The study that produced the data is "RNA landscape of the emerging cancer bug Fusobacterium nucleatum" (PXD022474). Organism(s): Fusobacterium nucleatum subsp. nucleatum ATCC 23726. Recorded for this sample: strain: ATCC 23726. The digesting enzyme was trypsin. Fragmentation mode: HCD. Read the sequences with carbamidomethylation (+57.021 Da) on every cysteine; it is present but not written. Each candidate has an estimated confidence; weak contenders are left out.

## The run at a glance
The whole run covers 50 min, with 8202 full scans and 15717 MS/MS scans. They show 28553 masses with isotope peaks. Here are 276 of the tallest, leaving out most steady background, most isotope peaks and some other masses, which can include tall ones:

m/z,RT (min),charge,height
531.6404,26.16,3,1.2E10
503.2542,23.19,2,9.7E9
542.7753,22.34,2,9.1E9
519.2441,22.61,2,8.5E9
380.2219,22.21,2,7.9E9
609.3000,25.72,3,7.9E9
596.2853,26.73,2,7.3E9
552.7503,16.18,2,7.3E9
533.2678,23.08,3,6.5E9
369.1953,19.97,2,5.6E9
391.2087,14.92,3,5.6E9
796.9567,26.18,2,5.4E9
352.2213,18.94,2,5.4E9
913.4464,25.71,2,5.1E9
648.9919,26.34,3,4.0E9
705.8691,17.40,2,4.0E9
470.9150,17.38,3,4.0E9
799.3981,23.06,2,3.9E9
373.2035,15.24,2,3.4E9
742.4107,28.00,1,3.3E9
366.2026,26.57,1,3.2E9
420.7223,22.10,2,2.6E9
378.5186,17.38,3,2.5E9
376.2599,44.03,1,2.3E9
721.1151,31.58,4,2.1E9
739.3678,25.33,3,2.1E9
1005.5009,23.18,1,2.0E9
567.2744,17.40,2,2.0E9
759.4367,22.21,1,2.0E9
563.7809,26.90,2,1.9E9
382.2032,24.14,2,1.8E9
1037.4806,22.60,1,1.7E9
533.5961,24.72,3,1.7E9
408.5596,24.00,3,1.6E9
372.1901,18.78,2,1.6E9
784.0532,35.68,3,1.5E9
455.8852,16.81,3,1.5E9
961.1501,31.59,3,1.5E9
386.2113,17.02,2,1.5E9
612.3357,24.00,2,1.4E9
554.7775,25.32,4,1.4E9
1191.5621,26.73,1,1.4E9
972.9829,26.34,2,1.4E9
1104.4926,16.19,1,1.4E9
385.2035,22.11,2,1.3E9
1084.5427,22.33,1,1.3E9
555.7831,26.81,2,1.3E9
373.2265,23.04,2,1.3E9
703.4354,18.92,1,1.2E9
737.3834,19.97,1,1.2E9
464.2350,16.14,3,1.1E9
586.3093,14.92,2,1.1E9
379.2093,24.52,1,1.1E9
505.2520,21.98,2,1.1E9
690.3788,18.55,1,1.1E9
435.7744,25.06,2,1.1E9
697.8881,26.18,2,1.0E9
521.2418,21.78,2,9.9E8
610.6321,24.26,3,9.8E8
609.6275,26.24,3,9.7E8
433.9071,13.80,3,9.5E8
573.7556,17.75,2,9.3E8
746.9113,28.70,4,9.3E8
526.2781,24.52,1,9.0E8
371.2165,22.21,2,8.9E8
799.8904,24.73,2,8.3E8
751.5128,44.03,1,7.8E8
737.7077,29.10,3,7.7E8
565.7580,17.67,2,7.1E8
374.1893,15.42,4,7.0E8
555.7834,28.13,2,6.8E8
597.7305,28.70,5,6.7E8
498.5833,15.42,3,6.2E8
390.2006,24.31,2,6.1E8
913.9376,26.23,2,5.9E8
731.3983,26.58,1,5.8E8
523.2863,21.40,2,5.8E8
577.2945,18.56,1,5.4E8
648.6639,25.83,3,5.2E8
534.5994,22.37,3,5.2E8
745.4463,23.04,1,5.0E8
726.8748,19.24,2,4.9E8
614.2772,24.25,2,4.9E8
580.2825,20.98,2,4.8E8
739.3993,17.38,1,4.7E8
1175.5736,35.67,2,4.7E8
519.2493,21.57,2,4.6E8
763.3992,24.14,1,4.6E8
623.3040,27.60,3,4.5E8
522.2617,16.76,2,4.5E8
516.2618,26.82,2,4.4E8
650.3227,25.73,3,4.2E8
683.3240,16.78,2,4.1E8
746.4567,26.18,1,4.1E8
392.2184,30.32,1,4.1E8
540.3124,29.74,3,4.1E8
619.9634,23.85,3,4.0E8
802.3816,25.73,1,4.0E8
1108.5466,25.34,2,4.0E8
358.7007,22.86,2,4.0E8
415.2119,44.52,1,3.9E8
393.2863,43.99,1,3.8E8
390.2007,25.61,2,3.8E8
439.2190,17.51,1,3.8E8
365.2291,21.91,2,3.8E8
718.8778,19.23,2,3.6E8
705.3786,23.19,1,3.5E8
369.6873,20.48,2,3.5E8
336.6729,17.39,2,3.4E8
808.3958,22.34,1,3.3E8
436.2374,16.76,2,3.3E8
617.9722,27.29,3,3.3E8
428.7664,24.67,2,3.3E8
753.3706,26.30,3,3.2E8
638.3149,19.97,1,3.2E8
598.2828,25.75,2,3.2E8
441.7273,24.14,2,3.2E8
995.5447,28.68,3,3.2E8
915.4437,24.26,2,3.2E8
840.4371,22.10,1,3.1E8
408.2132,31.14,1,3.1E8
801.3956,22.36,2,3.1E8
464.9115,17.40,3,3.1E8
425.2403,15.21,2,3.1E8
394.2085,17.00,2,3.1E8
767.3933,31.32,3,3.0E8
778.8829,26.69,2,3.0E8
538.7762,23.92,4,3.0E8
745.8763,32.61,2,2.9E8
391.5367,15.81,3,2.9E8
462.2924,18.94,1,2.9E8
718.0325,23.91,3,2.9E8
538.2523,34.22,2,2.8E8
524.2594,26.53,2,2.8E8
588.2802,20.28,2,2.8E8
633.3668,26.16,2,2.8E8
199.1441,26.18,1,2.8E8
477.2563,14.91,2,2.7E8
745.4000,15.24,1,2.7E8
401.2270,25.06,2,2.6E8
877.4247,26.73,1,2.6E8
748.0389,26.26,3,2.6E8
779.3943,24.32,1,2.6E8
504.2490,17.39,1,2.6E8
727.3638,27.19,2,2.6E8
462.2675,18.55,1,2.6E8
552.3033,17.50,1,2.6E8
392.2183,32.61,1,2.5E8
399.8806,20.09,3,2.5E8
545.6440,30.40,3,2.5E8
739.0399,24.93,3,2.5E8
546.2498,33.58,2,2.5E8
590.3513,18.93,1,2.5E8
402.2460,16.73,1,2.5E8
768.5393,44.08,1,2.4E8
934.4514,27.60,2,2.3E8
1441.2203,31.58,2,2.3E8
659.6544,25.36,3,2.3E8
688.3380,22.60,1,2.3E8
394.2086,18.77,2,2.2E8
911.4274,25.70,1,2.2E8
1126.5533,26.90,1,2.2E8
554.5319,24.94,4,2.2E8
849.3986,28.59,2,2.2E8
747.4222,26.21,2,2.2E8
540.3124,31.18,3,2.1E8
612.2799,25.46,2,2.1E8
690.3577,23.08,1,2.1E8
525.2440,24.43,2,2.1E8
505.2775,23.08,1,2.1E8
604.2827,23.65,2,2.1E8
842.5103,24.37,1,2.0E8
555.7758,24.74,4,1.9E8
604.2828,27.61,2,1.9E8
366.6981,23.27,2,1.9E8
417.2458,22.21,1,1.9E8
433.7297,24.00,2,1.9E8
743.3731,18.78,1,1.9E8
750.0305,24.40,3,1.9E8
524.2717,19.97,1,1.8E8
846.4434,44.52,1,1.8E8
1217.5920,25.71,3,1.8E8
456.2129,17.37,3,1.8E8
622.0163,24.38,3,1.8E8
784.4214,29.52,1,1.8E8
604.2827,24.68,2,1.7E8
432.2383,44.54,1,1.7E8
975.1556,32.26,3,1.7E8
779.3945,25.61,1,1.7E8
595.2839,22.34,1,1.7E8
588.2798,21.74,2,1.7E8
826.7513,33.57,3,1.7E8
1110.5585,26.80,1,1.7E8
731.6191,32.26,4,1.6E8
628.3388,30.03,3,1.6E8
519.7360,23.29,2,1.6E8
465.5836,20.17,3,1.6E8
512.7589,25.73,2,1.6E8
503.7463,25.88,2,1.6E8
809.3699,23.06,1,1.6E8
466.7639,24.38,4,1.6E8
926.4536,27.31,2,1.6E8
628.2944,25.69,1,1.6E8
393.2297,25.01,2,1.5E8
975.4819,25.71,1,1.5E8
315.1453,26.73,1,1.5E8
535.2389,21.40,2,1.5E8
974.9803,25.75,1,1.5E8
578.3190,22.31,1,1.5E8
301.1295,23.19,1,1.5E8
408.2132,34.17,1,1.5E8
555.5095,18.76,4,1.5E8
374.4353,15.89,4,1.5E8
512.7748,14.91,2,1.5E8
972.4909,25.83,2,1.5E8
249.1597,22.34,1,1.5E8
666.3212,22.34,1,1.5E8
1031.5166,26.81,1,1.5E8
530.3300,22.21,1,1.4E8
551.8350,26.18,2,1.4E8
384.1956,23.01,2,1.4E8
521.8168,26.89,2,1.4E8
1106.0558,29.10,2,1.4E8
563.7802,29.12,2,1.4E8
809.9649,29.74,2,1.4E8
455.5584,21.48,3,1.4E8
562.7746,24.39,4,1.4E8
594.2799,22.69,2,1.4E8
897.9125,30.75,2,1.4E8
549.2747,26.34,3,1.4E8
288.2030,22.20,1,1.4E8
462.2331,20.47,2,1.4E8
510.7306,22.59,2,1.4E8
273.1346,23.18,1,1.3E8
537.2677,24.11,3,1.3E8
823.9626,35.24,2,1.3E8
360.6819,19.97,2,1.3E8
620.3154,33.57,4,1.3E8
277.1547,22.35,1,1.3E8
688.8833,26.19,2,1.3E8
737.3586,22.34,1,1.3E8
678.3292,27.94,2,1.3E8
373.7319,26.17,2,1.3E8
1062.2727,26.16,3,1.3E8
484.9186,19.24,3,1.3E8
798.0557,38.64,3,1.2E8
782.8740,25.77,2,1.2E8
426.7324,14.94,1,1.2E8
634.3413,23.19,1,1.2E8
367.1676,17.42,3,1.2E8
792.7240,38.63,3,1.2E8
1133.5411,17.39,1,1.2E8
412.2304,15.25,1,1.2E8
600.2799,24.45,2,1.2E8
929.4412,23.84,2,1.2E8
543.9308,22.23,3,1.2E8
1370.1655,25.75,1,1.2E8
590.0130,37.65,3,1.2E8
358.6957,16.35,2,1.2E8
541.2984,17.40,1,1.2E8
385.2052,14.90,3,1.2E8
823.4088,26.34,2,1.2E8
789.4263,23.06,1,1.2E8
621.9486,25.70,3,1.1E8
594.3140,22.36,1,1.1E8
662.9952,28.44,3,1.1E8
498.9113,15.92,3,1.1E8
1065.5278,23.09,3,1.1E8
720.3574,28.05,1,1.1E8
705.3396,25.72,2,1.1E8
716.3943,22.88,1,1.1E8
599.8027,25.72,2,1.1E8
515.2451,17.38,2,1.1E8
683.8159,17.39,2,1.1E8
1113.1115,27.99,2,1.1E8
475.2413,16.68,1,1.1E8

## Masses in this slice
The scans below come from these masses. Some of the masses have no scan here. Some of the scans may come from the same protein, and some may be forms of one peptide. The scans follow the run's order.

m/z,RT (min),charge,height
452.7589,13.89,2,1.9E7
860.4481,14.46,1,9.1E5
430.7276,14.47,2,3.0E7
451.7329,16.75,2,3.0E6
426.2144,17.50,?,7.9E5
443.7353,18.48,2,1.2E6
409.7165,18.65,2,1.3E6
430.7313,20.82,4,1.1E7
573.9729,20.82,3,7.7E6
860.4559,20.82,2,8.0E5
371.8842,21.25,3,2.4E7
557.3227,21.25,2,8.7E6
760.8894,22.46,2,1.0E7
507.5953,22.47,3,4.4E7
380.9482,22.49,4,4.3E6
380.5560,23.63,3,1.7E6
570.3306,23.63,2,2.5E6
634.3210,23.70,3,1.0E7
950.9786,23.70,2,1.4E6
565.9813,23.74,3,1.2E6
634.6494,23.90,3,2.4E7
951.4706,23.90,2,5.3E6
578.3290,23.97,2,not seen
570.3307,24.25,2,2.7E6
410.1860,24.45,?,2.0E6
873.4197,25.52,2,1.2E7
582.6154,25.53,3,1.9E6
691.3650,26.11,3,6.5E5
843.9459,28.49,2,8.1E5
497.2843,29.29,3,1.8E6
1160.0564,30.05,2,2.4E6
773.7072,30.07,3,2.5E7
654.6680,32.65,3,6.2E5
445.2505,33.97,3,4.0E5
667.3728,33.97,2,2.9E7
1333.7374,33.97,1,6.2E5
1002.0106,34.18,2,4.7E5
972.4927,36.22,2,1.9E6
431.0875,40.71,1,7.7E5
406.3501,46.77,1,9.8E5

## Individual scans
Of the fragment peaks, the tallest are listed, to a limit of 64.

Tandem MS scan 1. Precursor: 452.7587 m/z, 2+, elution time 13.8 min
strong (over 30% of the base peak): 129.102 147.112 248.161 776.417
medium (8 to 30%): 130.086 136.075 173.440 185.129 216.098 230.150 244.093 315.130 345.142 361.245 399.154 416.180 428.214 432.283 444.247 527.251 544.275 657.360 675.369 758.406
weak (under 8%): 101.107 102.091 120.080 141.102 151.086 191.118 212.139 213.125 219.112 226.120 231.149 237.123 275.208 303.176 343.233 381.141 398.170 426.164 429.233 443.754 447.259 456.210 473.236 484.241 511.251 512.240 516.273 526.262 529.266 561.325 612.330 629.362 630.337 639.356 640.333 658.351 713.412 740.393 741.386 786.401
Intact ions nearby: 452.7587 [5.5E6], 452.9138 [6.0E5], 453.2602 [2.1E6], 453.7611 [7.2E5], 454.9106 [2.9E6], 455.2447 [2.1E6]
Peptide call: KTNEALTK [high, 99%]
Protein: Outer membrane protein transport protein, Ompp1/FadL/TodX family (HMPREF0397_0080, D5RA45)
What each peak is:
129.102	y1-H2O+
776.417	y7+
147.112	y1+
248.161	y2+
130.086	y1-NH3+
416.180	int TNEA
675.369	y6+
315.130	int NEA
432.283	y4+
230.150	b2+
544.275	b5+
444.247	parent-NH3++
361.245	y3+
657.360	b6+
244.093	int NE
758.406	b7+
216.098	int TN
345.142	int TNE
527.251	b5-NH3+
428.214	int NEAL
185.129	int AL
561.325	y5+
101.107	a1+
473.236	b4+
640.333	b6-NH3+
212.139	b2-H2O+
629.362	a6+
456.210	b4-NH3+
443.754	parent-H2O++
526.262	b5-H2O+
213.125	b2-NH3+
237.123	b4++
740.393	b7-H2O+
741.386	b7-NH3+
343.233	y3-H2O+

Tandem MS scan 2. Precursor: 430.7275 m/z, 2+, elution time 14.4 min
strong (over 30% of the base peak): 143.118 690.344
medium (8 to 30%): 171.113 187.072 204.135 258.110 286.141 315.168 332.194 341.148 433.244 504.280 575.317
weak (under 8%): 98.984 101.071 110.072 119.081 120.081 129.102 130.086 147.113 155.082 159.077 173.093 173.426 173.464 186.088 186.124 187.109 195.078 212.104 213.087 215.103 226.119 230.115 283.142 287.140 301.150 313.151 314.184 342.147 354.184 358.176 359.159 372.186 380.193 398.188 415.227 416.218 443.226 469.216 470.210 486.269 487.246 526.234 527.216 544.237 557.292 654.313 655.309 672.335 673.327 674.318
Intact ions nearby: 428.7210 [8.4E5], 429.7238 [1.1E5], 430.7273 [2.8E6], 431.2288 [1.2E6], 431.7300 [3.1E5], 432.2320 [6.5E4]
Peptide call: AVDAATQGK [high, 99%]
Protein: Outer membrane protein transport protein, Ompp1/FadL/TodX family (HMPREF0397_0080, D5RA45)
What each peak is:
143.118	a2+
690.344	y7+
171.113	b2+
433.244	y4+
315.168	y3-NH3+
204.135	y2+
575.317	y6+
504.280	y5+
332.194	y3+
258.110	int DAA
187.072	int DA
286.141	b3+
314.184	y3-H2O+
359.159	int DAAT
230.115	int TQ
129.102	y1-H2O+
672.335	y7-H2O+
358.176	int ATQG
159.077	int DA-CO
215.103	int VD
486.269	y5-H2O+
283.142	int ATQ-H2O
147.113	y1+
416.218	y4-NH3+
155.082	int AT-H2O
173.093	int AT
101.071	imm Q
212.104	int TQ-H2O
187.109	y2-NH3+
186.124	y2-H2O+
186.088	int QG
301.150	int ATQ
372.186	int AATQ
130.086	y1-NH3+

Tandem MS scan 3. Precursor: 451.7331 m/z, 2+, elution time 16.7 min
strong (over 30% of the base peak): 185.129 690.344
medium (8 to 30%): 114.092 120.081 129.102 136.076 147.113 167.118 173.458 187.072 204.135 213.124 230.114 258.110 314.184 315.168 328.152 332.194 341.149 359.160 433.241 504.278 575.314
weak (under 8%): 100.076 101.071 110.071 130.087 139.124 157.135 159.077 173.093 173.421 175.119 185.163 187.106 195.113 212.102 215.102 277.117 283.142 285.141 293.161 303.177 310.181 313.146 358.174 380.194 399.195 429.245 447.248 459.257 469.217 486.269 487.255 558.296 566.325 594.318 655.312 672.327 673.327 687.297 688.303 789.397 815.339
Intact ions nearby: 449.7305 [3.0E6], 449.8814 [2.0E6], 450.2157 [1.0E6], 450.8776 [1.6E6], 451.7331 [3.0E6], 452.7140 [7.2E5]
Against scan 2, the neutral mass is about 42.01 Da heavier. The peaks in common include scan 2's y1+, y2+, y3+, y4+, y5+, y6+ and y7+. Moved by the same mass: that scan's b2+ to 213.124, b3+ to 328.152.
Peptide call: [Acetyl]-AVDAATQGK [fairly high, 85%]; or other [very low, 15%]
Protein: Outer membrane protein transport protein, Ompp1/FadL/TodX family (HMPREF0397_0080, D5RA45)
What each peak is:
185.129	a2+
690.344	y7+
129.102	y1-H2O+
433.241	y4+
315.168	y3-NH3+
575.314	y6+
332.194	y3+
258.110	int DAA
204.135	y2+
187.072	int DA
504.278	y5+
328.152	b3+
213.124	b2+
147.113	y1+
314.184	y3-H2O+
359.160	int DAAT
230.114	int TQ
130.087	y1-NH3+
673.327	y7-NH3+
672.327	y7-H2O+
358.174	int ATQG
486.269	y5-H2O+
399.195	b4+
195.113	b2-H2O+
159.077	int DA-CO
187.106	y2-NH3+
173.093	int AT
101.071	imm Q
487.255	y5-NH3+
215.102	int VD
212.102	int TQ-H2O
558.296	y6-NH3+

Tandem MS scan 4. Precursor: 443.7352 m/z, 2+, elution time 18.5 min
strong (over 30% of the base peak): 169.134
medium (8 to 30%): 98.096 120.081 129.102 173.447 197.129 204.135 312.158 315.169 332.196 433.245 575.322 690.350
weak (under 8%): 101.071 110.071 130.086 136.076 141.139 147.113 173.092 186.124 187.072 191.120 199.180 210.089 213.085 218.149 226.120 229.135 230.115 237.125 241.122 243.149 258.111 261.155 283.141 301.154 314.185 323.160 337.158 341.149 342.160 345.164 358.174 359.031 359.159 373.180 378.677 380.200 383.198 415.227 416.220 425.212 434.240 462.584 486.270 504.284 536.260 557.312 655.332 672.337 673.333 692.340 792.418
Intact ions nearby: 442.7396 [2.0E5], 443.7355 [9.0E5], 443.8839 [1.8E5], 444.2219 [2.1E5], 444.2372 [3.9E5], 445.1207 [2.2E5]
Against scan 2, this peptide measures about 26.02 Da heavier. The peaks in common include scan 2's y1+, y2+, y3+, y4+, y5+, y6+ and y7+. Moved by the same mass: that scan's b2+ to 197.129, b3+ to 312.158.
Peptide call: [Delta:H(2)C(2)]-AVDAATQGK [fairly high, 85%]; or other [very low, 15%]
Protein: Outer membrane protein transport protein, Ompp1/FadL/TodX family (HMPREF0397_0080, D5RA45)
What each peak is:
169.134	a2+
690.350	y7+
129.102	y1-H2O+
433.245	y4+
197.129	b2+
315.169	y3-NH3+
312.158	b3+
204.135	y2+
332.196	y3+
575.322	y6+
187.072	int DA
258.111	int DAA
359.159	int DAAT
504.284	y5+
314.185	y3-H2O+
147.113	y1+
230.115	int TQ
130.086	y1-NH3+
383.198	b4+
173.092	int AT
301.154	int ATQ
283.141	int ATQ-H2O
673.333	y7-NH3+
415.227	y4-H2O+
358.174	int ATQG
101.071	imm Q
337.158	y7-NH3++
416.220	y4-NH3+
557.312	y6-H2O+
672.337	y7-H2O+
186.124	y2-H2O+
486.270	y5-H2O+

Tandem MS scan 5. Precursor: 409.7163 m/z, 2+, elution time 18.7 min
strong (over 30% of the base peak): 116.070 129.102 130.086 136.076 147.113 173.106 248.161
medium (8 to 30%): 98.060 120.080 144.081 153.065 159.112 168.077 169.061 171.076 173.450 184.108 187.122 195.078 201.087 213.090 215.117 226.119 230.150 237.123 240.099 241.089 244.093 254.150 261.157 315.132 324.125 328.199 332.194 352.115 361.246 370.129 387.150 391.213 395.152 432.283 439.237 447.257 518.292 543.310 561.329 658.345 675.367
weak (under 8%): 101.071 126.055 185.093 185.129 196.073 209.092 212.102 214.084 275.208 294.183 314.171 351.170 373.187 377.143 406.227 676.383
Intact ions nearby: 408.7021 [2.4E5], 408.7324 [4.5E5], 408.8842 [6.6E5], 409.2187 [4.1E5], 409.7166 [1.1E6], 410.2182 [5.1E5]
Relative to scan 1, the neutral mass is about 86.08 Da lighter. Shared peaks include that scan's y1+, y2+, y3+, y4+, y5+ and y6+. Moved by the same mass: scan 1's b4+ to 387.150 (b3+ here).
Peptide call: [Acetyl]-TNEALTK [fairly high, 90%]
Protein: Outer membrane protein transport protein, Ompp1/FadL/TodX family (HMPREF0397_0080, D5RA45)
What each peak is:
129.102	y1-H2O+
248.161	y2+
147.113	y1+
130.086	y1-NH3+
116.070	a1+
432.283	y4+
315.132	int NEA
361.246	y3+
230.150	y2-H2O+
561.329	y5+
240.099	b2-H2O+
675.367	y6+
543.310	y5-H2O+
370.129	b3-NH3+
658.345	y6-NH3+
387.150	b3+
314.171	int EAL

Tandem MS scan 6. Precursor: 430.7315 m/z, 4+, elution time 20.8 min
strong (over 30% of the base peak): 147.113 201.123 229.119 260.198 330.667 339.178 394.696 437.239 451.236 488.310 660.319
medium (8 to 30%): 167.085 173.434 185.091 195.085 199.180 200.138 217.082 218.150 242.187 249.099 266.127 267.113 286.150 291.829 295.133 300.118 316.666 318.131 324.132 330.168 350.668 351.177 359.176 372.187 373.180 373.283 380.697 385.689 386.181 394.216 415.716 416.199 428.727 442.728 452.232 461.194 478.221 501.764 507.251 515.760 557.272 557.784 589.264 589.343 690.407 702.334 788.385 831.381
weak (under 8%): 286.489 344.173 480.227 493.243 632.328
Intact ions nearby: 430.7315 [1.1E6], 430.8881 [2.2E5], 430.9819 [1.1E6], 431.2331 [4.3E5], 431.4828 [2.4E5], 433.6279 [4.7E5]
Peptide call: AKGHEHQLETTDILK [high, 99%]
Protein: Outer membrane protein transport protein, Ompp1/FadL/TodX family (HMPREF0397_0080, D5RA45)
What each peak is:
260.198	y2+
147.113	y1+
394.696	b7++
488.310	y4+
201.123	int DI-CO
451.236	b8++
660.319	b6+
330.667	b6++
229.119	int DI
373.283	y3+
386.181	b7-NH3++
515.760	b9++
690.407	y6+
318.131	int TTD
330.168	int TDI
788.385	b7+
461.194	int GHEH
557.272	b10-H2O++
442.728	b8-NH3++
217.082	int TD
200.138	b2+
385.689	b7-H2O++
300.118	int TTD-H2O
242.187	y2-H2O+
324.132	int GHE
266.127	int HQ
507.251	b9-NH3++
394.216	b4+
632.328	a6+
344.173	b9+++

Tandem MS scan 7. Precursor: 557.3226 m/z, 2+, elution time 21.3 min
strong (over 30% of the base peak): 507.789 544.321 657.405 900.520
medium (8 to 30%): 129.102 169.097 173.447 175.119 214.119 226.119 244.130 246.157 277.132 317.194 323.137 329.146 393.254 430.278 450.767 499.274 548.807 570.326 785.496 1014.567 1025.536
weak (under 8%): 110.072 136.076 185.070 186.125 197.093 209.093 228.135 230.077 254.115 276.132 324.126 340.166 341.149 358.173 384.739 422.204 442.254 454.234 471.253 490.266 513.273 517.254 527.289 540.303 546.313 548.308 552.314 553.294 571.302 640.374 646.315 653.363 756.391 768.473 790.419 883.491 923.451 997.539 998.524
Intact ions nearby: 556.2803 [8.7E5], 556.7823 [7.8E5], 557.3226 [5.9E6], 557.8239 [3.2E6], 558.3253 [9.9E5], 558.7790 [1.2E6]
Peptide call: VNDKLNLAAR [high, 99%]
Protein: Outer membrane protein transport protein, Ompp1/FadL/TodX family (HMPREF0397_0080, D5RA45)
What each peak is:
657.405	y6+
544.321	y5+
900.520	y8+
507.789	y9++
785.496	y7+
175.119	y1+
450.767	y8++
317.194	y3+
214.119	b2+
430.278	y4+
393.254	y7++
244.130	int DK
499.274	y9-NH3++
1014.567	y9+
329.146	b3+
246.157	y2+
548.807	parent-NH3++
570.326	b5+
197.093	b2-NH3+
230.077	int ND
186.125	a2+
552.314	b5-H2O+
442.254	y8-NH3++
997.539	y9-NH3+
358.173	int NDK
640.374	y6-NH3+
384.739	y7-NH3++
228.135	int LN
553.294	b5-NH3+
768.473	y7-NH3+

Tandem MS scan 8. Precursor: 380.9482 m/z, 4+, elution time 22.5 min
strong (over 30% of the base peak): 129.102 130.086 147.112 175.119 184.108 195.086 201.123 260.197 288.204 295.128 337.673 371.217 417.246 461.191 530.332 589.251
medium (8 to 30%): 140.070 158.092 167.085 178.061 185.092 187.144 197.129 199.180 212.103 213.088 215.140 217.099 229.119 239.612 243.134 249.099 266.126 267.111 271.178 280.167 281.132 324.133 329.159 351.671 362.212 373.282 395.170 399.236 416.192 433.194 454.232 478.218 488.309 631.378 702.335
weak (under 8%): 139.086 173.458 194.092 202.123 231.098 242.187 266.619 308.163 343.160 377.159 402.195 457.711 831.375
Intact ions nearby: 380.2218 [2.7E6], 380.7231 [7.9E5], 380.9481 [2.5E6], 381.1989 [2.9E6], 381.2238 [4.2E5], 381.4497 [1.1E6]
Compared with scan 6, the neutral mass is about 199.13 Da lighter. Recurring here: scan 6's y1+, y2+, y3+ and y4+. Moved by the same mass, divided by the ion's charge: scan 6's b4+ to 195.086 (b2+ here), b6+ to 461.191 (b4+ here), b6++ to 231.098 (b4++ here), b7+ to 589.251 (b5+ here), b7++ to 295.128 (b5++ here).
Peptide call: GHEHQLETTDILK [high, 99%]
Protein: Outer membrane protein transport protein, Ompp1/FadL/TodX family (HMPREF0397_0080, D5RA45)
What each peak is:
295.128	b5++
147.112	y1+
260.197	y2+
589.251	b5+
129.102	y1-H2O+
461.191	b4+
130.086	y1-NH3+
195.086	b2+
351.671	b6++
488.309	y4+
324.133	b3+
416.192	b7++
702.335	b6+
373.282	y3+
395.170	int EHQ
433.194	a4+
187.144	y3++
831.375	b7+
377.159	int EHQ-H2O
231.098	b4++
242.187	y2-H2O+
457.711	b8-H2O++
343.160	b6-NH3++

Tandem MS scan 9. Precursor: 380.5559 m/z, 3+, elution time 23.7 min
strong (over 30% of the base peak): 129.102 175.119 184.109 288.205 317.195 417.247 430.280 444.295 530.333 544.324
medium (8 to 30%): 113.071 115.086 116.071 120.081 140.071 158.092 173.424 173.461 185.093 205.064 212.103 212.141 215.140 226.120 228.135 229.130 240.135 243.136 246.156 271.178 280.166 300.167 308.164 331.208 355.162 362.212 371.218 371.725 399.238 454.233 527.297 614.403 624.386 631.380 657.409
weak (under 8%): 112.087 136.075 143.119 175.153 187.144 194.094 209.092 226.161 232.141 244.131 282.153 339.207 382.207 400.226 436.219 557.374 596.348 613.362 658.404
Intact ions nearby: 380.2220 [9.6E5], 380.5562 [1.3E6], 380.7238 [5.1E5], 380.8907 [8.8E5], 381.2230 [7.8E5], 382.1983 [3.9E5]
Against scan 7, the neutral mass is about 26.02 Da heavier. Recurring here: scan 7's y1+, y2+, y3+, y4+, y5+ and y6+. Shifted by that mass: scan 7's b2+ to 240.135, b3+ to 355.162, b5+ to 596.348.
Peptide call: [Delta:H(2)C(2)]-VNDKLNLAAR [fairly high, 90%]
Protein: Outer membrane protein transport protein, Ompp1/FadL/TodX family (HMPREF0397_0080, D5RA45)
What each peak is:
175.119	y1+
317.195	y3+
544.324	y5+
430.280	y4+
158.092	y1-NH3+
240.135	b2+
657.409	y6+
246.156	y2+
355.162	b3+
229.130	y2-NH3+
300.167	y3-NH3+
527.297	y5-NH3+
212.141	a2+
596.348	b5+
112.087	imm R-NH3

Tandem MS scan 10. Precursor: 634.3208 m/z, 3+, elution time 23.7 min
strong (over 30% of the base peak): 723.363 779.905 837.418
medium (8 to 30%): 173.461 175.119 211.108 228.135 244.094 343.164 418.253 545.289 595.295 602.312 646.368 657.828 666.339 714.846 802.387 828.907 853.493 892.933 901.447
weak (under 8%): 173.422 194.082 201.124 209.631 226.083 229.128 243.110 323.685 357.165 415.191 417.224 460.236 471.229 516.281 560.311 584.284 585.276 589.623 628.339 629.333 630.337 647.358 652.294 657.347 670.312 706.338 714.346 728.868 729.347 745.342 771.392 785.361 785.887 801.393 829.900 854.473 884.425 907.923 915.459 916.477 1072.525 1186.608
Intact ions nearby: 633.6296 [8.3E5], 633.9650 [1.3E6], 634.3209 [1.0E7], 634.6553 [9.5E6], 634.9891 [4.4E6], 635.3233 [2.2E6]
Peptide call: VQDLNQNGLTGDIDSRR [high, 99%]
Protein: Outer membrane protein transport protein, Ompp1/FadL/TodX family (HMPREF0397_0080, D5RA45)
What each peak is:
837.418	y15++
779.905	y14++
723.363	y13++
892.933	y16-NH3++
418.253	y3+
228.135	b2+
343.164	b3+
602.312	y11++
828.907	y15-NH3++
901.447	y16++
211.108	b2-NH3+
666.339	y12++
175.119	y1+
657.828	y12-NH3++
545.289	y10++
714.846	y13-NH3++
244.094	int QD
646.368	y5+
323.685	y5++
801.393	y7-NH3+
460.236	y8++
771.392	y14-NH3++
243.110	int NQ
629.333	y5-NH3+
209.631	y3++

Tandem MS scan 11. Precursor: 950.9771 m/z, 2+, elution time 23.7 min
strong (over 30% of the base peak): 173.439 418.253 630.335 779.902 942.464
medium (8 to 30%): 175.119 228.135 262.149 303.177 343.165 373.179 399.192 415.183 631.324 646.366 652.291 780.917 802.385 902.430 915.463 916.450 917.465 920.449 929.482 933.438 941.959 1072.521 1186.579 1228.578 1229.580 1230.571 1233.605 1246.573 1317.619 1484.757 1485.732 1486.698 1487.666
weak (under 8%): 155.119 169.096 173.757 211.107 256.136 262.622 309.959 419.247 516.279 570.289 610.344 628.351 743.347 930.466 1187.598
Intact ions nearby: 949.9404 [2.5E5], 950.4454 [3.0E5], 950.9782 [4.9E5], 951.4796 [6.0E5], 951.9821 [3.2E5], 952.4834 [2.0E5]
The same neutral mass as scan 10, at another charge and at about the same time. The peaks in common include that scan's b2+, b3+, y1+, y3+, y5+ and y14++.
Peptide call: VQDLNQNGLTGDIDSRR [fairly high, 90%]
Protein: Outer membrane protein transport protein, Ompp1/FadL/TodX family (HMPREF0397_0080, D5RA45)
What each peak is:
779.902	y14++
942.464	parent-NH3++
418.253	y3+
175.119	y1+
343.165	b3+
646.366	y5+
228.135	b2+
902.430	y8-NH3+
1186.579	y11-NH3+
628.351	y5-H2O+
570.289	b5+
211.107	b2-NH3+

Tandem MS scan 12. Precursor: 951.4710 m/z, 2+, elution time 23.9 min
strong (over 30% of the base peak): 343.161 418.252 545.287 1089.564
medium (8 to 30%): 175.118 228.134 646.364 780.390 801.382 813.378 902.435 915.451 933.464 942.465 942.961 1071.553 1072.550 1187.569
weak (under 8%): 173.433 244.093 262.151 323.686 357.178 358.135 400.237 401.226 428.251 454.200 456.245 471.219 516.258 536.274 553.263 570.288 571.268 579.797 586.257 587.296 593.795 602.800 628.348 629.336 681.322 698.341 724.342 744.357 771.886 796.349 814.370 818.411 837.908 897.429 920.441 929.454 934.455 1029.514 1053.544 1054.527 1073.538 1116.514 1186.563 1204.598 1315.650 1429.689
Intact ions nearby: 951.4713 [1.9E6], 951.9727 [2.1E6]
Against scan 10, the neutral mass is about 0.99 Da heavier. The peaks in common include scan 10's b2+, b3+, y1+, y3+, y5+ and y10++. Shifted by that mass, divided by the ion's charge: scan 10's y11++ to 602.800, y14++ to 780.390, y15++ to 837.908.
Peptide call: VQDLNQN[Deamidated]GLTGDIDSRR [high, 99%]
Protein: Outer membrane protein transport protein, Ompp1/FadL/TodX family (HMPREF0397_0080, D5RA45)
What each peak is:
545.287	y10++
1089.564	y10+
343.161	b3+
418.252	y3+
780.390	y14++
1072.550	y10-H2O+ isotope
175.118	y1+
1071.553	y10-H2O+
942.961	parent-NH3++
646.364	y5+
813.378	b7+
228.134	b2+
1187.569	y11-NH3+
942.465	parent-H2O++
801.382	y7-NH3+
902.435	y8-NH3+
628.348	y5-H2O+
570.288	b5+
456.245	b4+
602.800	y11++
629.336	y5-NH3+
401.226	y3-NH3+
244.093	int QD
471.219	int QDLN
837.908	y15++
553.263	b5-NH3+
698.341	b6+
428.251	a4+
357.178	int QDL
593.795	y11-H2O++
796.349	b7-NH3+
681.322	b6-NH3+
771.886	y14-NH3++
818.411	y7+
744.357	y6-NH3+
358.135	int NQN[Deamidated]
1204.598	y11+

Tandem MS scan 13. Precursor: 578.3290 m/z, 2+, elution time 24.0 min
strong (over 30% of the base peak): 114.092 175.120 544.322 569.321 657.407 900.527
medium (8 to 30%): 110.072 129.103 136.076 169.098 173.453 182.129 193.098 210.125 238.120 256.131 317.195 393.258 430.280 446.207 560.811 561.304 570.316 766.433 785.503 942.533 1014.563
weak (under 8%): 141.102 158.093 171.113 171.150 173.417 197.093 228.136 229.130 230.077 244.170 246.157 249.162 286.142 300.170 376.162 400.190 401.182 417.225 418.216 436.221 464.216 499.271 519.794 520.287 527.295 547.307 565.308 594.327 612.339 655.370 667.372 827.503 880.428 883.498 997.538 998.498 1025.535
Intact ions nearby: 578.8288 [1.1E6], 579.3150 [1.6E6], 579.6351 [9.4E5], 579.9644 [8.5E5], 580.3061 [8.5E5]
Compared with scan 7, the neutral mass is about 42.01 Da heavier. Shared peaks include scan 7's y3+, y4+, y5+, y6+, y7+, y7++, y8+ and y9+. Moved by the same mass: scan 7's b2+ to 256.131, b5+ to 612.339.
Peptide call: [Acetyl]-VNDKLNLAAR [fairly high, 90%]
Protein: Outer membrane protein transport protein, Ompp1/FadL/TodX family (HMPREF0397_0080, D5RA45)
What each peak is:
657.407	y6+
544.322	y5+
900.527	y8+
114.092	a1+
569.321	parent-H2O++
175.120	y1+
785.503	y7+
238.120	b2-H2O+
317.195	y3+
1014.563	y9+
430.280	y4+
393.258	y7++
256.131	b2+
997.538	y9-NH3+
527.295	y5-NH3+
594.327	b5-H2O+
246.157	y2+
158.093	y1-NH3+
228.136	a2+
612.339	b5+
229.130	y2-NH3+
499.271	y9-NH3++
230.077	int ND
300.170	y3-NH3+
883.498	y8-NH3+

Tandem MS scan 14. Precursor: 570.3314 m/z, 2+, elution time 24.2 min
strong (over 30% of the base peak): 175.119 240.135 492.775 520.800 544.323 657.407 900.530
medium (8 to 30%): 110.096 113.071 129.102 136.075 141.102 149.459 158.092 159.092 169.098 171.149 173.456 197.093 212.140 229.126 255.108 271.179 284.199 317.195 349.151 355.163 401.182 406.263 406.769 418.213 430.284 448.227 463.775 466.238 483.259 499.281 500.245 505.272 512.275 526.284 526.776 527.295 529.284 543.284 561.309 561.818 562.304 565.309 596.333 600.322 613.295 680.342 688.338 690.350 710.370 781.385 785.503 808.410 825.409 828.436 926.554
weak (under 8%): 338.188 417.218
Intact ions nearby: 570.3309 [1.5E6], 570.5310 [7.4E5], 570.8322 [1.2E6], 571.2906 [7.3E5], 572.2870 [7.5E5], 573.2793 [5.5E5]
The same neutral mass as scan 9, at another charge. Recurring here: scan 9's b2+, b3+, y1+, y3+, y5+ and y6+.
Peptide call: [Delta:H(2)C(2)]-VNDKLNLAAR [fairly high, 85%]; or other [very low, 15%]
Protein: Outer membrane protein transport protein, Ompp1/FadL/TodX family (HMPREF0397_0080, D5RA45)
What each peak is:
657.407	y6+
544.323	y5+
175.119	y1+
900.530	y8+
240.135	b2+
785.503	y7+
212.140	a2+
355.163	b3+
317.195	y3+
158.092	y1-NH3+
561.818	parent-NH3++
527.295	y5-NH3+
483.259	b4+
499.281	y9-NH3++

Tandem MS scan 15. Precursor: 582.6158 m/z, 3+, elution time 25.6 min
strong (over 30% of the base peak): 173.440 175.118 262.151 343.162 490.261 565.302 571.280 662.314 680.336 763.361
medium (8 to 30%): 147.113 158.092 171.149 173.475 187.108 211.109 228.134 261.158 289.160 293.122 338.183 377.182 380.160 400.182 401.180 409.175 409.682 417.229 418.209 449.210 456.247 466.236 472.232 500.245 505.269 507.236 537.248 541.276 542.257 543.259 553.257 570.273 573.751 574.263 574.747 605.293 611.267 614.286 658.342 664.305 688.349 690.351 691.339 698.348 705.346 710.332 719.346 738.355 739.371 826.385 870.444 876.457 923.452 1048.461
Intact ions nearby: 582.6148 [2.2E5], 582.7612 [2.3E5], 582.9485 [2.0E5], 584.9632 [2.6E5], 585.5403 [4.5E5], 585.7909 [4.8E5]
Relative to scan 12, this peptide measures about 156.10 Da lighter. Recurring here: that scan's b2+, b3+, b4+, b6+ and y1+. Moved by the same mass: scan 12's y3+ to 262.151 (y2+ here), y5+ to 490.261 (y4+ here), y7+ to 662.314 (y6+ here).
Peptide call: VQDLNQN[Deamidated]GLTGDIDSR [fairly high, 85%]; or other [very low, 15%]
Protein: Outer membrane protein transport protein, Ompp1/FadL/TodX family (HMPREF0397_0080, D5RA45)
What each peak is:
662.314	y6+
262.151	y2+
763.361	y7+
490.261	y4+
343.162	b3+
175.118	y1+
680.336	b6-H2O+
228.134	b2+
377.182	y3+
605.293	y5+
158.092	y1-NH3+
553.257	b5-NH3+
876.457	y8+
211.109	b2-NH3+
698.348	b6+
456.247	b4+

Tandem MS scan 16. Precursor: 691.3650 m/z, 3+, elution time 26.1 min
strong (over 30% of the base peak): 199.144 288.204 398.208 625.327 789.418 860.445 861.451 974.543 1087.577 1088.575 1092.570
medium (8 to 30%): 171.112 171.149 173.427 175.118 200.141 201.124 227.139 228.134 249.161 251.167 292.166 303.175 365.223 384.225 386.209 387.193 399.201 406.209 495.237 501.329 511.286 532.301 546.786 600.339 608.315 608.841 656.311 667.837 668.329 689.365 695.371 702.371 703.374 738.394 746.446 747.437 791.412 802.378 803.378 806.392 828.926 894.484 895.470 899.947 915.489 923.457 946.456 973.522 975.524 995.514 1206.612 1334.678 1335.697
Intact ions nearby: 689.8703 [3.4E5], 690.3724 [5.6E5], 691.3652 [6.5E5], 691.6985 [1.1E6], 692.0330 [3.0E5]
Peptide call: [Delta:H(2)C(2)]-LSGNLNIGANPTAQYKQEK [fairly high, 90%]
Protein: Outer membrane protein transport protein, Ompp1/FadL/TodX family (HMPREF0397_0080, D5RA45)
What each peak is:
1092.570	y9+
398.208	b4+
625.327	b6+
199.144	a2+
511.286	b5+
546.786	y9++
227.139	b2+
399.201	int GNLN
1206.612	y10+
1334.678	y12+
695.371	y5+
532.301	y4+
667.837	y12++
995.514	y8+
386.209	y3-H2O+
806.392	y6-NH3+
828.926	y15-H2O++
689.365	int PTAQYK
387.193	y3-NH3+

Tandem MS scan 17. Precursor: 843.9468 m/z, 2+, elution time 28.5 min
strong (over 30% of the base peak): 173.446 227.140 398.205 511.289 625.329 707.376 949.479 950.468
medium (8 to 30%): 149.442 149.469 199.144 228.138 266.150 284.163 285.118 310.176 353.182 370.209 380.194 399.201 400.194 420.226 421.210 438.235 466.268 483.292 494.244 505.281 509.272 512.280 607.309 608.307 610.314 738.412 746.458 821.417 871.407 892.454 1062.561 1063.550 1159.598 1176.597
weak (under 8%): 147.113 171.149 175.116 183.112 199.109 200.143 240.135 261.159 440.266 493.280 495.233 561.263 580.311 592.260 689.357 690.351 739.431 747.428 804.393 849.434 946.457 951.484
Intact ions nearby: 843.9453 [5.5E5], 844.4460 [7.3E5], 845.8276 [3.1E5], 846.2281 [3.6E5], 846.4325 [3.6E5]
Relative to scan 16, this peptide measures about 385.19 Da lighter. The peaks in common include scan 16's b2+, b4+, b5+ and b6+. Shifted by that mass: scan 16's y5+ to 310.176 (y2+ here), y8+ to 610.314 (y5+ here), y9+ to 707.376 (y6+ here), y10+ to 821.417 (y7+ here), y12+ to 949.479 (y9+ here).
Peptide call: [Delta:H(2)C(2)]-LSGNLNIGANPTAQYK [fairly high, 85%]; or other [very low, 15%]
Protein: Outer membrane protein transport protein, Ompp1/FadL/TodX family (HMPREF0397_0080, D5RA45)
What each peak is:
398.205	b4+
949.479	y9+
707.376	y6+
511.289	b5+
227.140	b2+
625.329	b6+
199.144	a2+
399.201	int GNLN
370.209	a4+
1062.561	y10+
509.272	y4+
608.307	b6-NH3+
738.412	b7+
1176.597	y11+
821.417	y7+
421.210	y3-NH3+
438.235	y3+
310.176	y2+
483.292	a5+
266.150	b3-H2O+
284.163	b3+
610.314	y5+
420.226	y3-H2O+
892.454	y8+
380.194	b4-H2O+
147.113	y1+
689.357	y6-H2O+
690.351	y6-NH3+
849.434	b9-NH3+
804.393	y7-NH3+
493.280	b5-H2O+
199.109	int PT

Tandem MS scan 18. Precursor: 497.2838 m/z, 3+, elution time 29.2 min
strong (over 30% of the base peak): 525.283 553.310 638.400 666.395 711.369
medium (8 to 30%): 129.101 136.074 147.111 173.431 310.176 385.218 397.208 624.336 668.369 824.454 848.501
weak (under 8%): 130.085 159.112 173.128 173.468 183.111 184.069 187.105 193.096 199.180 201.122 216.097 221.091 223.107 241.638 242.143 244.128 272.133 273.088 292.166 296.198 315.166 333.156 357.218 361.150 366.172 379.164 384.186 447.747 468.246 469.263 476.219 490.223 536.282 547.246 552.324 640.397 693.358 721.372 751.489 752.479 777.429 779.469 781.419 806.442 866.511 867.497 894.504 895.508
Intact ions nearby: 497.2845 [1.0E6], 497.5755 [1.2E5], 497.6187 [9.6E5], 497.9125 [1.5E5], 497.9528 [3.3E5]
Peptide call: RDLPAILSVGASYK [high, 99%]
Protein: Outer membrane protein transport protein, Ompp1/FadL/TodX family (HMPREF0397_0080, D5RA45)
What each peak is:
553.310	b5+
666.395	b6+
711.369	y7+
638.400	a6+
624.336	y6+
397.208	y3+
824.454	y8+
136.074	imm Y
385.218	b3+
310.176	y2+
848.501	b8-H2O+
147.111	y1+
129.101	y1-H2O+
468.246	y4+
779.469	b7+
201.122	int LS
216.097	int GAS
866.511	b8+
693.358	y7-H2O+
241.638	b4++
806.442	y8-H2O+
183.111	int LS-H2O
244.128	int SVG
272.133	b2+
130.085	y1-NH3+
315.166	int SVGA
536.282	b5-NH3+
173.128	int LS-CO
292.166	y2-H2O+
379.164	int GASY

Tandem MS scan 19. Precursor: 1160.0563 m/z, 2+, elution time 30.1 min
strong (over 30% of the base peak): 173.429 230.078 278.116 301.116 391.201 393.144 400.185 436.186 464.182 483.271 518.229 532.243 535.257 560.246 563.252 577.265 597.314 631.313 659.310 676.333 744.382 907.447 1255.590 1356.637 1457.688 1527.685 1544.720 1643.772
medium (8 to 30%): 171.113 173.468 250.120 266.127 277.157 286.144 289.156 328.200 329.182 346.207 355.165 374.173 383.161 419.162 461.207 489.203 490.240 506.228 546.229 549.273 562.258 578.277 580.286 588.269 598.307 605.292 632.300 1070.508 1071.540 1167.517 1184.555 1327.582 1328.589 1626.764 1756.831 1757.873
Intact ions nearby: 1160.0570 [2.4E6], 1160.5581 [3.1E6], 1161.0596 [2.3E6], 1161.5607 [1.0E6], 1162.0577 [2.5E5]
Peptide call: VADNYLVSTTANYYFNHQAK [high, 99%]
Protein: Outer membrane protein transport protein, Ompp1/FadL/TodX family (HMPREF0397_0080, D5RA45)
What each peak is:
1544.720	y13+
563.252	b5+
483.271	y4+
1643.772	y14+
464.182	int ADNY
597.314	y5+
393.144	int DNY
744.382	y6+
391.201	int NYL
230.078	int DN
907.447	y7+
659.310	b6-NH3+
301.116	int ADN
535.257	a5+
1527.685	y13-NH3+
676.333	b6+
1457.688	y12+
278.116	int NY
400.185	b4+
1255.590	y10+
1356.637	y11+
546.229	b5-NH3+
250.120	int NY-CO
1184.555	y9+
506.228	int DNYL
1070.508	y8+
266.127	int HQ
277.157	int YL
286.144	b3+
171.113	b2+
1626.764	y14-NH3+
580.286	y5-NH3+
346.207	y3+
328.200	y3-H2O+
383.161	b4-NH3+
329.182	y3-NH3+
1167.517	y9-NH3+

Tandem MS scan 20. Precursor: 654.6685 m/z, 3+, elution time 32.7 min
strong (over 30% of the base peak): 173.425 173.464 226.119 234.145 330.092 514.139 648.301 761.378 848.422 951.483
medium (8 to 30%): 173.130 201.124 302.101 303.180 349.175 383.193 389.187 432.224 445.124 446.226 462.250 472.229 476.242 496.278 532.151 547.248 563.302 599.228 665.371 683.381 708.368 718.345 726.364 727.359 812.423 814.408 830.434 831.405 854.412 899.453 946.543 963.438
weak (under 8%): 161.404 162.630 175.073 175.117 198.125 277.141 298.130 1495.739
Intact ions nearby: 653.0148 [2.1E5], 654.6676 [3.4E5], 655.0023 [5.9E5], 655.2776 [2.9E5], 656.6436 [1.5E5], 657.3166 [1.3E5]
Peptide call: QTIGLSTFYPQYTIN[Deamidated]SK [fairly high, 90%]
Protein: Outer membrane protein transport protein, Ompp1/FadL/TodX family (HMPREF0397_0080, D5RA45)
What each peak is:
951.483	y8+
234.145	y2+
726.364	y6+
476.242	y8++
830.434	b8-H2O+
349.175	y3+
854.412	y7+
563.302	y5+
383.193	b4-NH3+
683.381	b7-H2O+
496.278	b5-NH3+
462.250	y4+
708.368	y6-H2O+

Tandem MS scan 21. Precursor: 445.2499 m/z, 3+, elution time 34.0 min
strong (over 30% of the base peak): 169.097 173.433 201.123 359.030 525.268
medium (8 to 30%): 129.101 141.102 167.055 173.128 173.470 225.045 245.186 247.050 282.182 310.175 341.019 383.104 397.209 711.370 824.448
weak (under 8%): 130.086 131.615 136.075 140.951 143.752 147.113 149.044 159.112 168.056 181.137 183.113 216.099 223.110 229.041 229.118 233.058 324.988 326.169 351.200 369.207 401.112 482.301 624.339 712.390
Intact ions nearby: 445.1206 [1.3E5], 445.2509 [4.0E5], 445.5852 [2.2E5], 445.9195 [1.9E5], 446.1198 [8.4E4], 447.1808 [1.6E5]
Relative to scan 18, the neutral mass is about 156.10 Da lighter. Shared peaks include scan 18's y1+, y2+, y6+, y7+ and y8+. Moved by the same mass: that scan's b3+ to 229.118 (b2+ here), b5+ to 397.209 (b4+ here).
Peptide call: DLPAILSVGASYK [high, 99%]
Protein: Outer membrane protein transport protein, Ompp1/FadL/TodX family (HMPREF0397_0080, D5RA45)
What each peak is:
201.123	a2+
525.268	y5+
397.209	b4+
282.182	int LPA
711.370	y7+
310.175	y2+
824.448	y8+
129.101	y1-H2O+
136.075	imm Y
147.113	y1+
624.339	y6+
326.169	b3+
216.099	int GAS
482.301	int PAILS
229.118	b2+
130.086	y1-NH3+

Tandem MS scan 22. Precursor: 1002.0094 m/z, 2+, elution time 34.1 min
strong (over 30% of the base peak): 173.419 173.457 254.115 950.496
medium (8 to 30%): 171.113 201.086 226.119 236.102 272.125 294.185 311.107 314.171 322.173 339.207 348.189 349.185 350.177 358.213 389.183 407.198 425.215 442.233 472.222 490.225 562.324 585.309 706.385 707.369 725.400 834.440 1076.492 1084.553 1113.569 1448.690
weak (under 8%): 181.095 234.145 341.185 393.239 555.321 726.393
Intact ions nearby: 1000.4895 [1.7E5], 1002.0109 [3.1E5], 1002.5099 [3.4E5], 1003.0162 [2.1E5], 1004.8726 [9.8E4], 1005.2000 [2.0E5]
Peptide call: [Acetyl]-QTIGLSTFYPQYTINSK [fairly high, 90%]
Protein: Outer membrane protein transport protein, Ompp1/FadL/TodX family (HMPREF0397_0080, D5RA45)
What each peak is:
950.496	y8+
254.115	b2-H2O+
442.233	b4+
1113.569	y9+
707.369	y6-H2O+
272.125	b2+
1448.690	y12+
562.324	y5+
389.183	int YPQ
348.189	y3+
234.145	y2+
555.321	b5+

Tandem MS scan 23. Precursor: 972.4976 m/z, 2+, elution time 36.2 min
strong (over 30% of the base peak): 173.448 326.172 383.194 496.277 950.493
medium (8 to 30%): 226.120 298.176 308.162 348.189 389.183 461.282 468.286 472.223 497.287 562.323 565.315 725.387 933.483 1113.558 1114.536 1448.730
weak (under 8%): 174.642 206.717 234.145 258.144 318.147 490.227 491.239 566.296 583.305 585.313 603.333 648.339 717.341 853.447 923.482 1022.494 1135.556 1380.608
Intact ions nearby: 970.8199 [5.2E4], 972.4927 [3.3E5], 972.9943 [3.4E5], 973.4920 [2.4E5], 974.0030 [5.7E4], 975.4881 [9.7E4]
Against scan 22, the neutral mass is about 59.02 Da lighter. Recurring here: scan 22's y2+, y3+, y5+, y8+ and y9+.
Peptide call: [Gln->pyro-Glu]-QTIGLSTFYPQYTINSK [fairly high, 90%]
Protein: Outer membrane protein transport protein, Ompp1/FadL/TodX family (HMPREF0397_0080, D5RA45)
What each peak is:
383.194	b4+
950.493	y8+
496.277	b5+
326.172	b3+
389.183	int YPQ
468.286	a5+
562.323	y5+
348.189	y3+
1113.558	y9+
226.120	int PQ
308.162	b3-H2O+
725.387	y6+
298.176	a3+
1448.730	y12+
933.483	y8-NH3+
583.305	b6+
853.447	y7+
234.145	y2+
258.144	int GLS

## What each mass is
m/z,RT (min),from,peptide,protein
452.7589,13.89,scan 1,KTNEALTK,"Outer membrane protein transport protein, Ompp1/FadL/TodX family (D5RA45)"
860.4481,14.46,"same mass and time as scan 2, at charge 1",AVDAATQGK,"Outer membrane protein transport protein, Ompp1/FadL/TodX family (D5RA45)"
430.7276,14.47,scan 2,AVDAATQGK,"Outer membrane protein transport protein, Ompp1/FadL/TodX family (D5RA45)"
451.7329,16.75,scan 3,[Acetyl]-AVDAATQGK,"Outer membrane protein transport protein, Ompp1/FadL/TodX family (D5RA45)"
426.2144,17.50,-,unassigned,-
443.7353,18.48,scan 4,[Delta:H(2)C(2)]-AVDAATQGK,"Outer membrane protein transport protein, Ompp1/FadL/TodX family (D5RA45)"
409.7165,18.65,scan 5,[Acetyl]-TNEALTK,"Outer membrane protein transport protein, Ompp1/FadL/TodX family (D5RA45)"
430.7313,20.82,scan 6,AKGHEHQLETTDILK,"Outer membrane protein transport protein, Ompp1/FadL/TodX family (D5RA45)"
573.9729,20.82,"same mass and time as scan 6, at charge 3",AKGHEHQLETTDILK,"Outer membrane protein transport protein, Ompp1/FadL/TodX family (D5RA45)"
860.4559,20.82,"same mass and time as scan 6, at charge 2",AKGHEHQLETTDILK,"Outer membrane protein transport protein, Ompp1/FadL/TodX family (D5RA45)"
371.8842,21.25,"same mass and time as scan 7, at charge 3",VNDKLNLAAR,"Outer membrane protein transport protein, Ompp1/FadL/TodX family (D5RA45)"
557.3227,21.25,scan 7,VNDKLNLAAR,"Outer membrane protein transport protein, Ompp1/FadL/TodX family (D5RA45)"
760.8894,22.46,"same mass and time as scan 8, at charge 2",GHEHQLETTDILK,"Outer membrane protein transport protein, Ompp1/FadL/TodX family (D5RA45)"
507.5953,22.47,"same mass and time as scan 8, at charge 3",GHEHQLETTDILK,"Outer membrane protein transport protein, Ompp1/FadL/TodX family (D5RA45)"
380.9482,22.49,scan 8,GHEHQLETTDILK,"Outer membrane protein transport protein, Ompp1/FadL/TodX family (D5RA45)"
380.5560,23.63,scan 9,[Delta:H(2)C(2)]-VNDKLNLAAR,"Outer membrane protein transport protein, Ompp1/FadL/TodX family (D5RA45)"
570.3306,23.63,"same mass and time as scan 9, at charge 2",[Delta:H(2)C(2)]-VNDKLNLAAR,"Outer membrane protein transport protein, Ompp1/FadL/TodX family (D5RA45)"
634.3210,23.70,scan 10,VQDLNQNGLTGDIDSRR,"Outer membrane protein transport protein, Ompp1/FadL/TodX family (D5RA45)"
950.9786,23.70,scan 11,VQDLNQNGLTGDIDSRR,"Outer membrane protein transport protein, Ompp1/FadL/TodX family (D5RA45)"
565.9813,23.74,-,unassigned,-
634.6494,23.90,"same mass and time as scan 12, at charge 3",VQDLNQN[Deamidated]GLTGDIDSRR,"Outer membrane protein transport protein, Ompp1/FadL/TodX family (D5RA45)"
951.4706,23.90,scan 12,VQDLNQN[Deamidated]GLTGDIDSRR,"Outer membrane protein transport protein, Ompp1/FadL/TodX family (D5RA45)"
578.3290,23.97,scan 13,[Acetyl]-VNDKLNLAAR,"Outer membrane protein transport protein, Ompp1/FadL/TodX family (D5RA45)"
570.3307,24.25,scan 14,[Delta:H(2)C(2)]-VNDKLNLAAR,"Outer membrane protein transport protein, Ompp1/FadL/TodX family (D5RA45)"
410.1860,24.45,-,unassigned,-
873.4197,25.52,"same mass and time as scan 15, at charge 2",VQDLNQN[Deamidated]GLTGDIDSR,"Outer membrane protein transport protein, Ompp1/FadL/TodX family (D5RA45)"
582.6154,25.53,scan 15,VQDLNQN[Deamidated]GLTGDIDSR,"Outer membrane protein transport protein, Ompp1/FadL/TodX family (D5RA45)"
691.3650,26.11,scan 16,[Delta:H(2)C(2)]-LSGNLNIGANPTAQYKQEK,"Outer membrane protein transport protein, Ompp1/FadL/TodX family (D5RA45)"
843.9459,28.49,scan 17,[Delta:H(2)C(2)]-LSGNLNIGANPTAQYK,"Outer membrane protein transport protein, Ompp1/FadL/TodX family (D5RA45)"
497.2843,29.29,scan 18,RDLPAILSVGASYK,"Outer membrane protein transport protein, Ompp1/FadL/TodX family (D5RA45)"
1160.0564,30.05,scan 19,VADNYLVSTTANYYFNHQAK,"Outer membrane protein transport protein, Ompp1/FadL/TodX family (D5RA45)"
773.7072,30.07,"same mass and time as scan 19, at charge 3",VADNYLVSTTANYYFNHQAK,"Outer membrane protein transport protein, Ompp1/FadL/TodX family (D5RA45)"
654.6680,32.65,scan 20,QTIGLSTFYPQYTIN[Deamidated]SK,"Outer membrane protein transport protein, Ompp1/FadL/TodX family (D5RA45)"
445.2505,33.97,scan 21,DLPAILSVGASYK,"Outer membrane protein transport protein, Ompp1/FadL/TodX family (D5RA45)"
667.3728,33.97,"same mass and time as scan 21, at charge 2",DLPAILSVGASYK,"Outer membrane protein transport protein, Ompp1/FadL/TodX family (D5RA45)"
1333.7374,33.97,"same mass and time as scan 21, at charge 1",DLPAILSVGASYK,"Outer membrane protein transport protein, Ompp1/FadL/TodX family (D5RA45)"
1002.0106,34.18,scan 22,[Acetyl]-QTIGLSTFYPQYTINSK,"Outer membrane protein transport protein, Ompp1/FadL/TodX family (D5RA45)"
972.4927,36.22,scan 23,[Gln->pyro-Glu]-QTIGLSTFYPQYTINSK,"Outer membrane protein transport protein, Ompp1/FadL/TodX family (D5RA45)"
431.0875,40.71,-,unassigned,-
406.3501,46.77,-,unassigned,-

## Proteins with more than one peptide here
- Scans 1, 2, 3, 4, 5, 6, 7, 8, 9, 10, 11, 12, 13, 14, 15, 16, 17, 18, 19, 20, 21, 22 and 23: 14 peptides of Outer membrane protein transport protein, Ompp1/FadL/TodX family (HMPREF0397_0080, D5RA45). These scans cover residues 181-199, 210-218, 232-239, 244-260, 275-284, 295-326 and 329-362 of its 483 residues.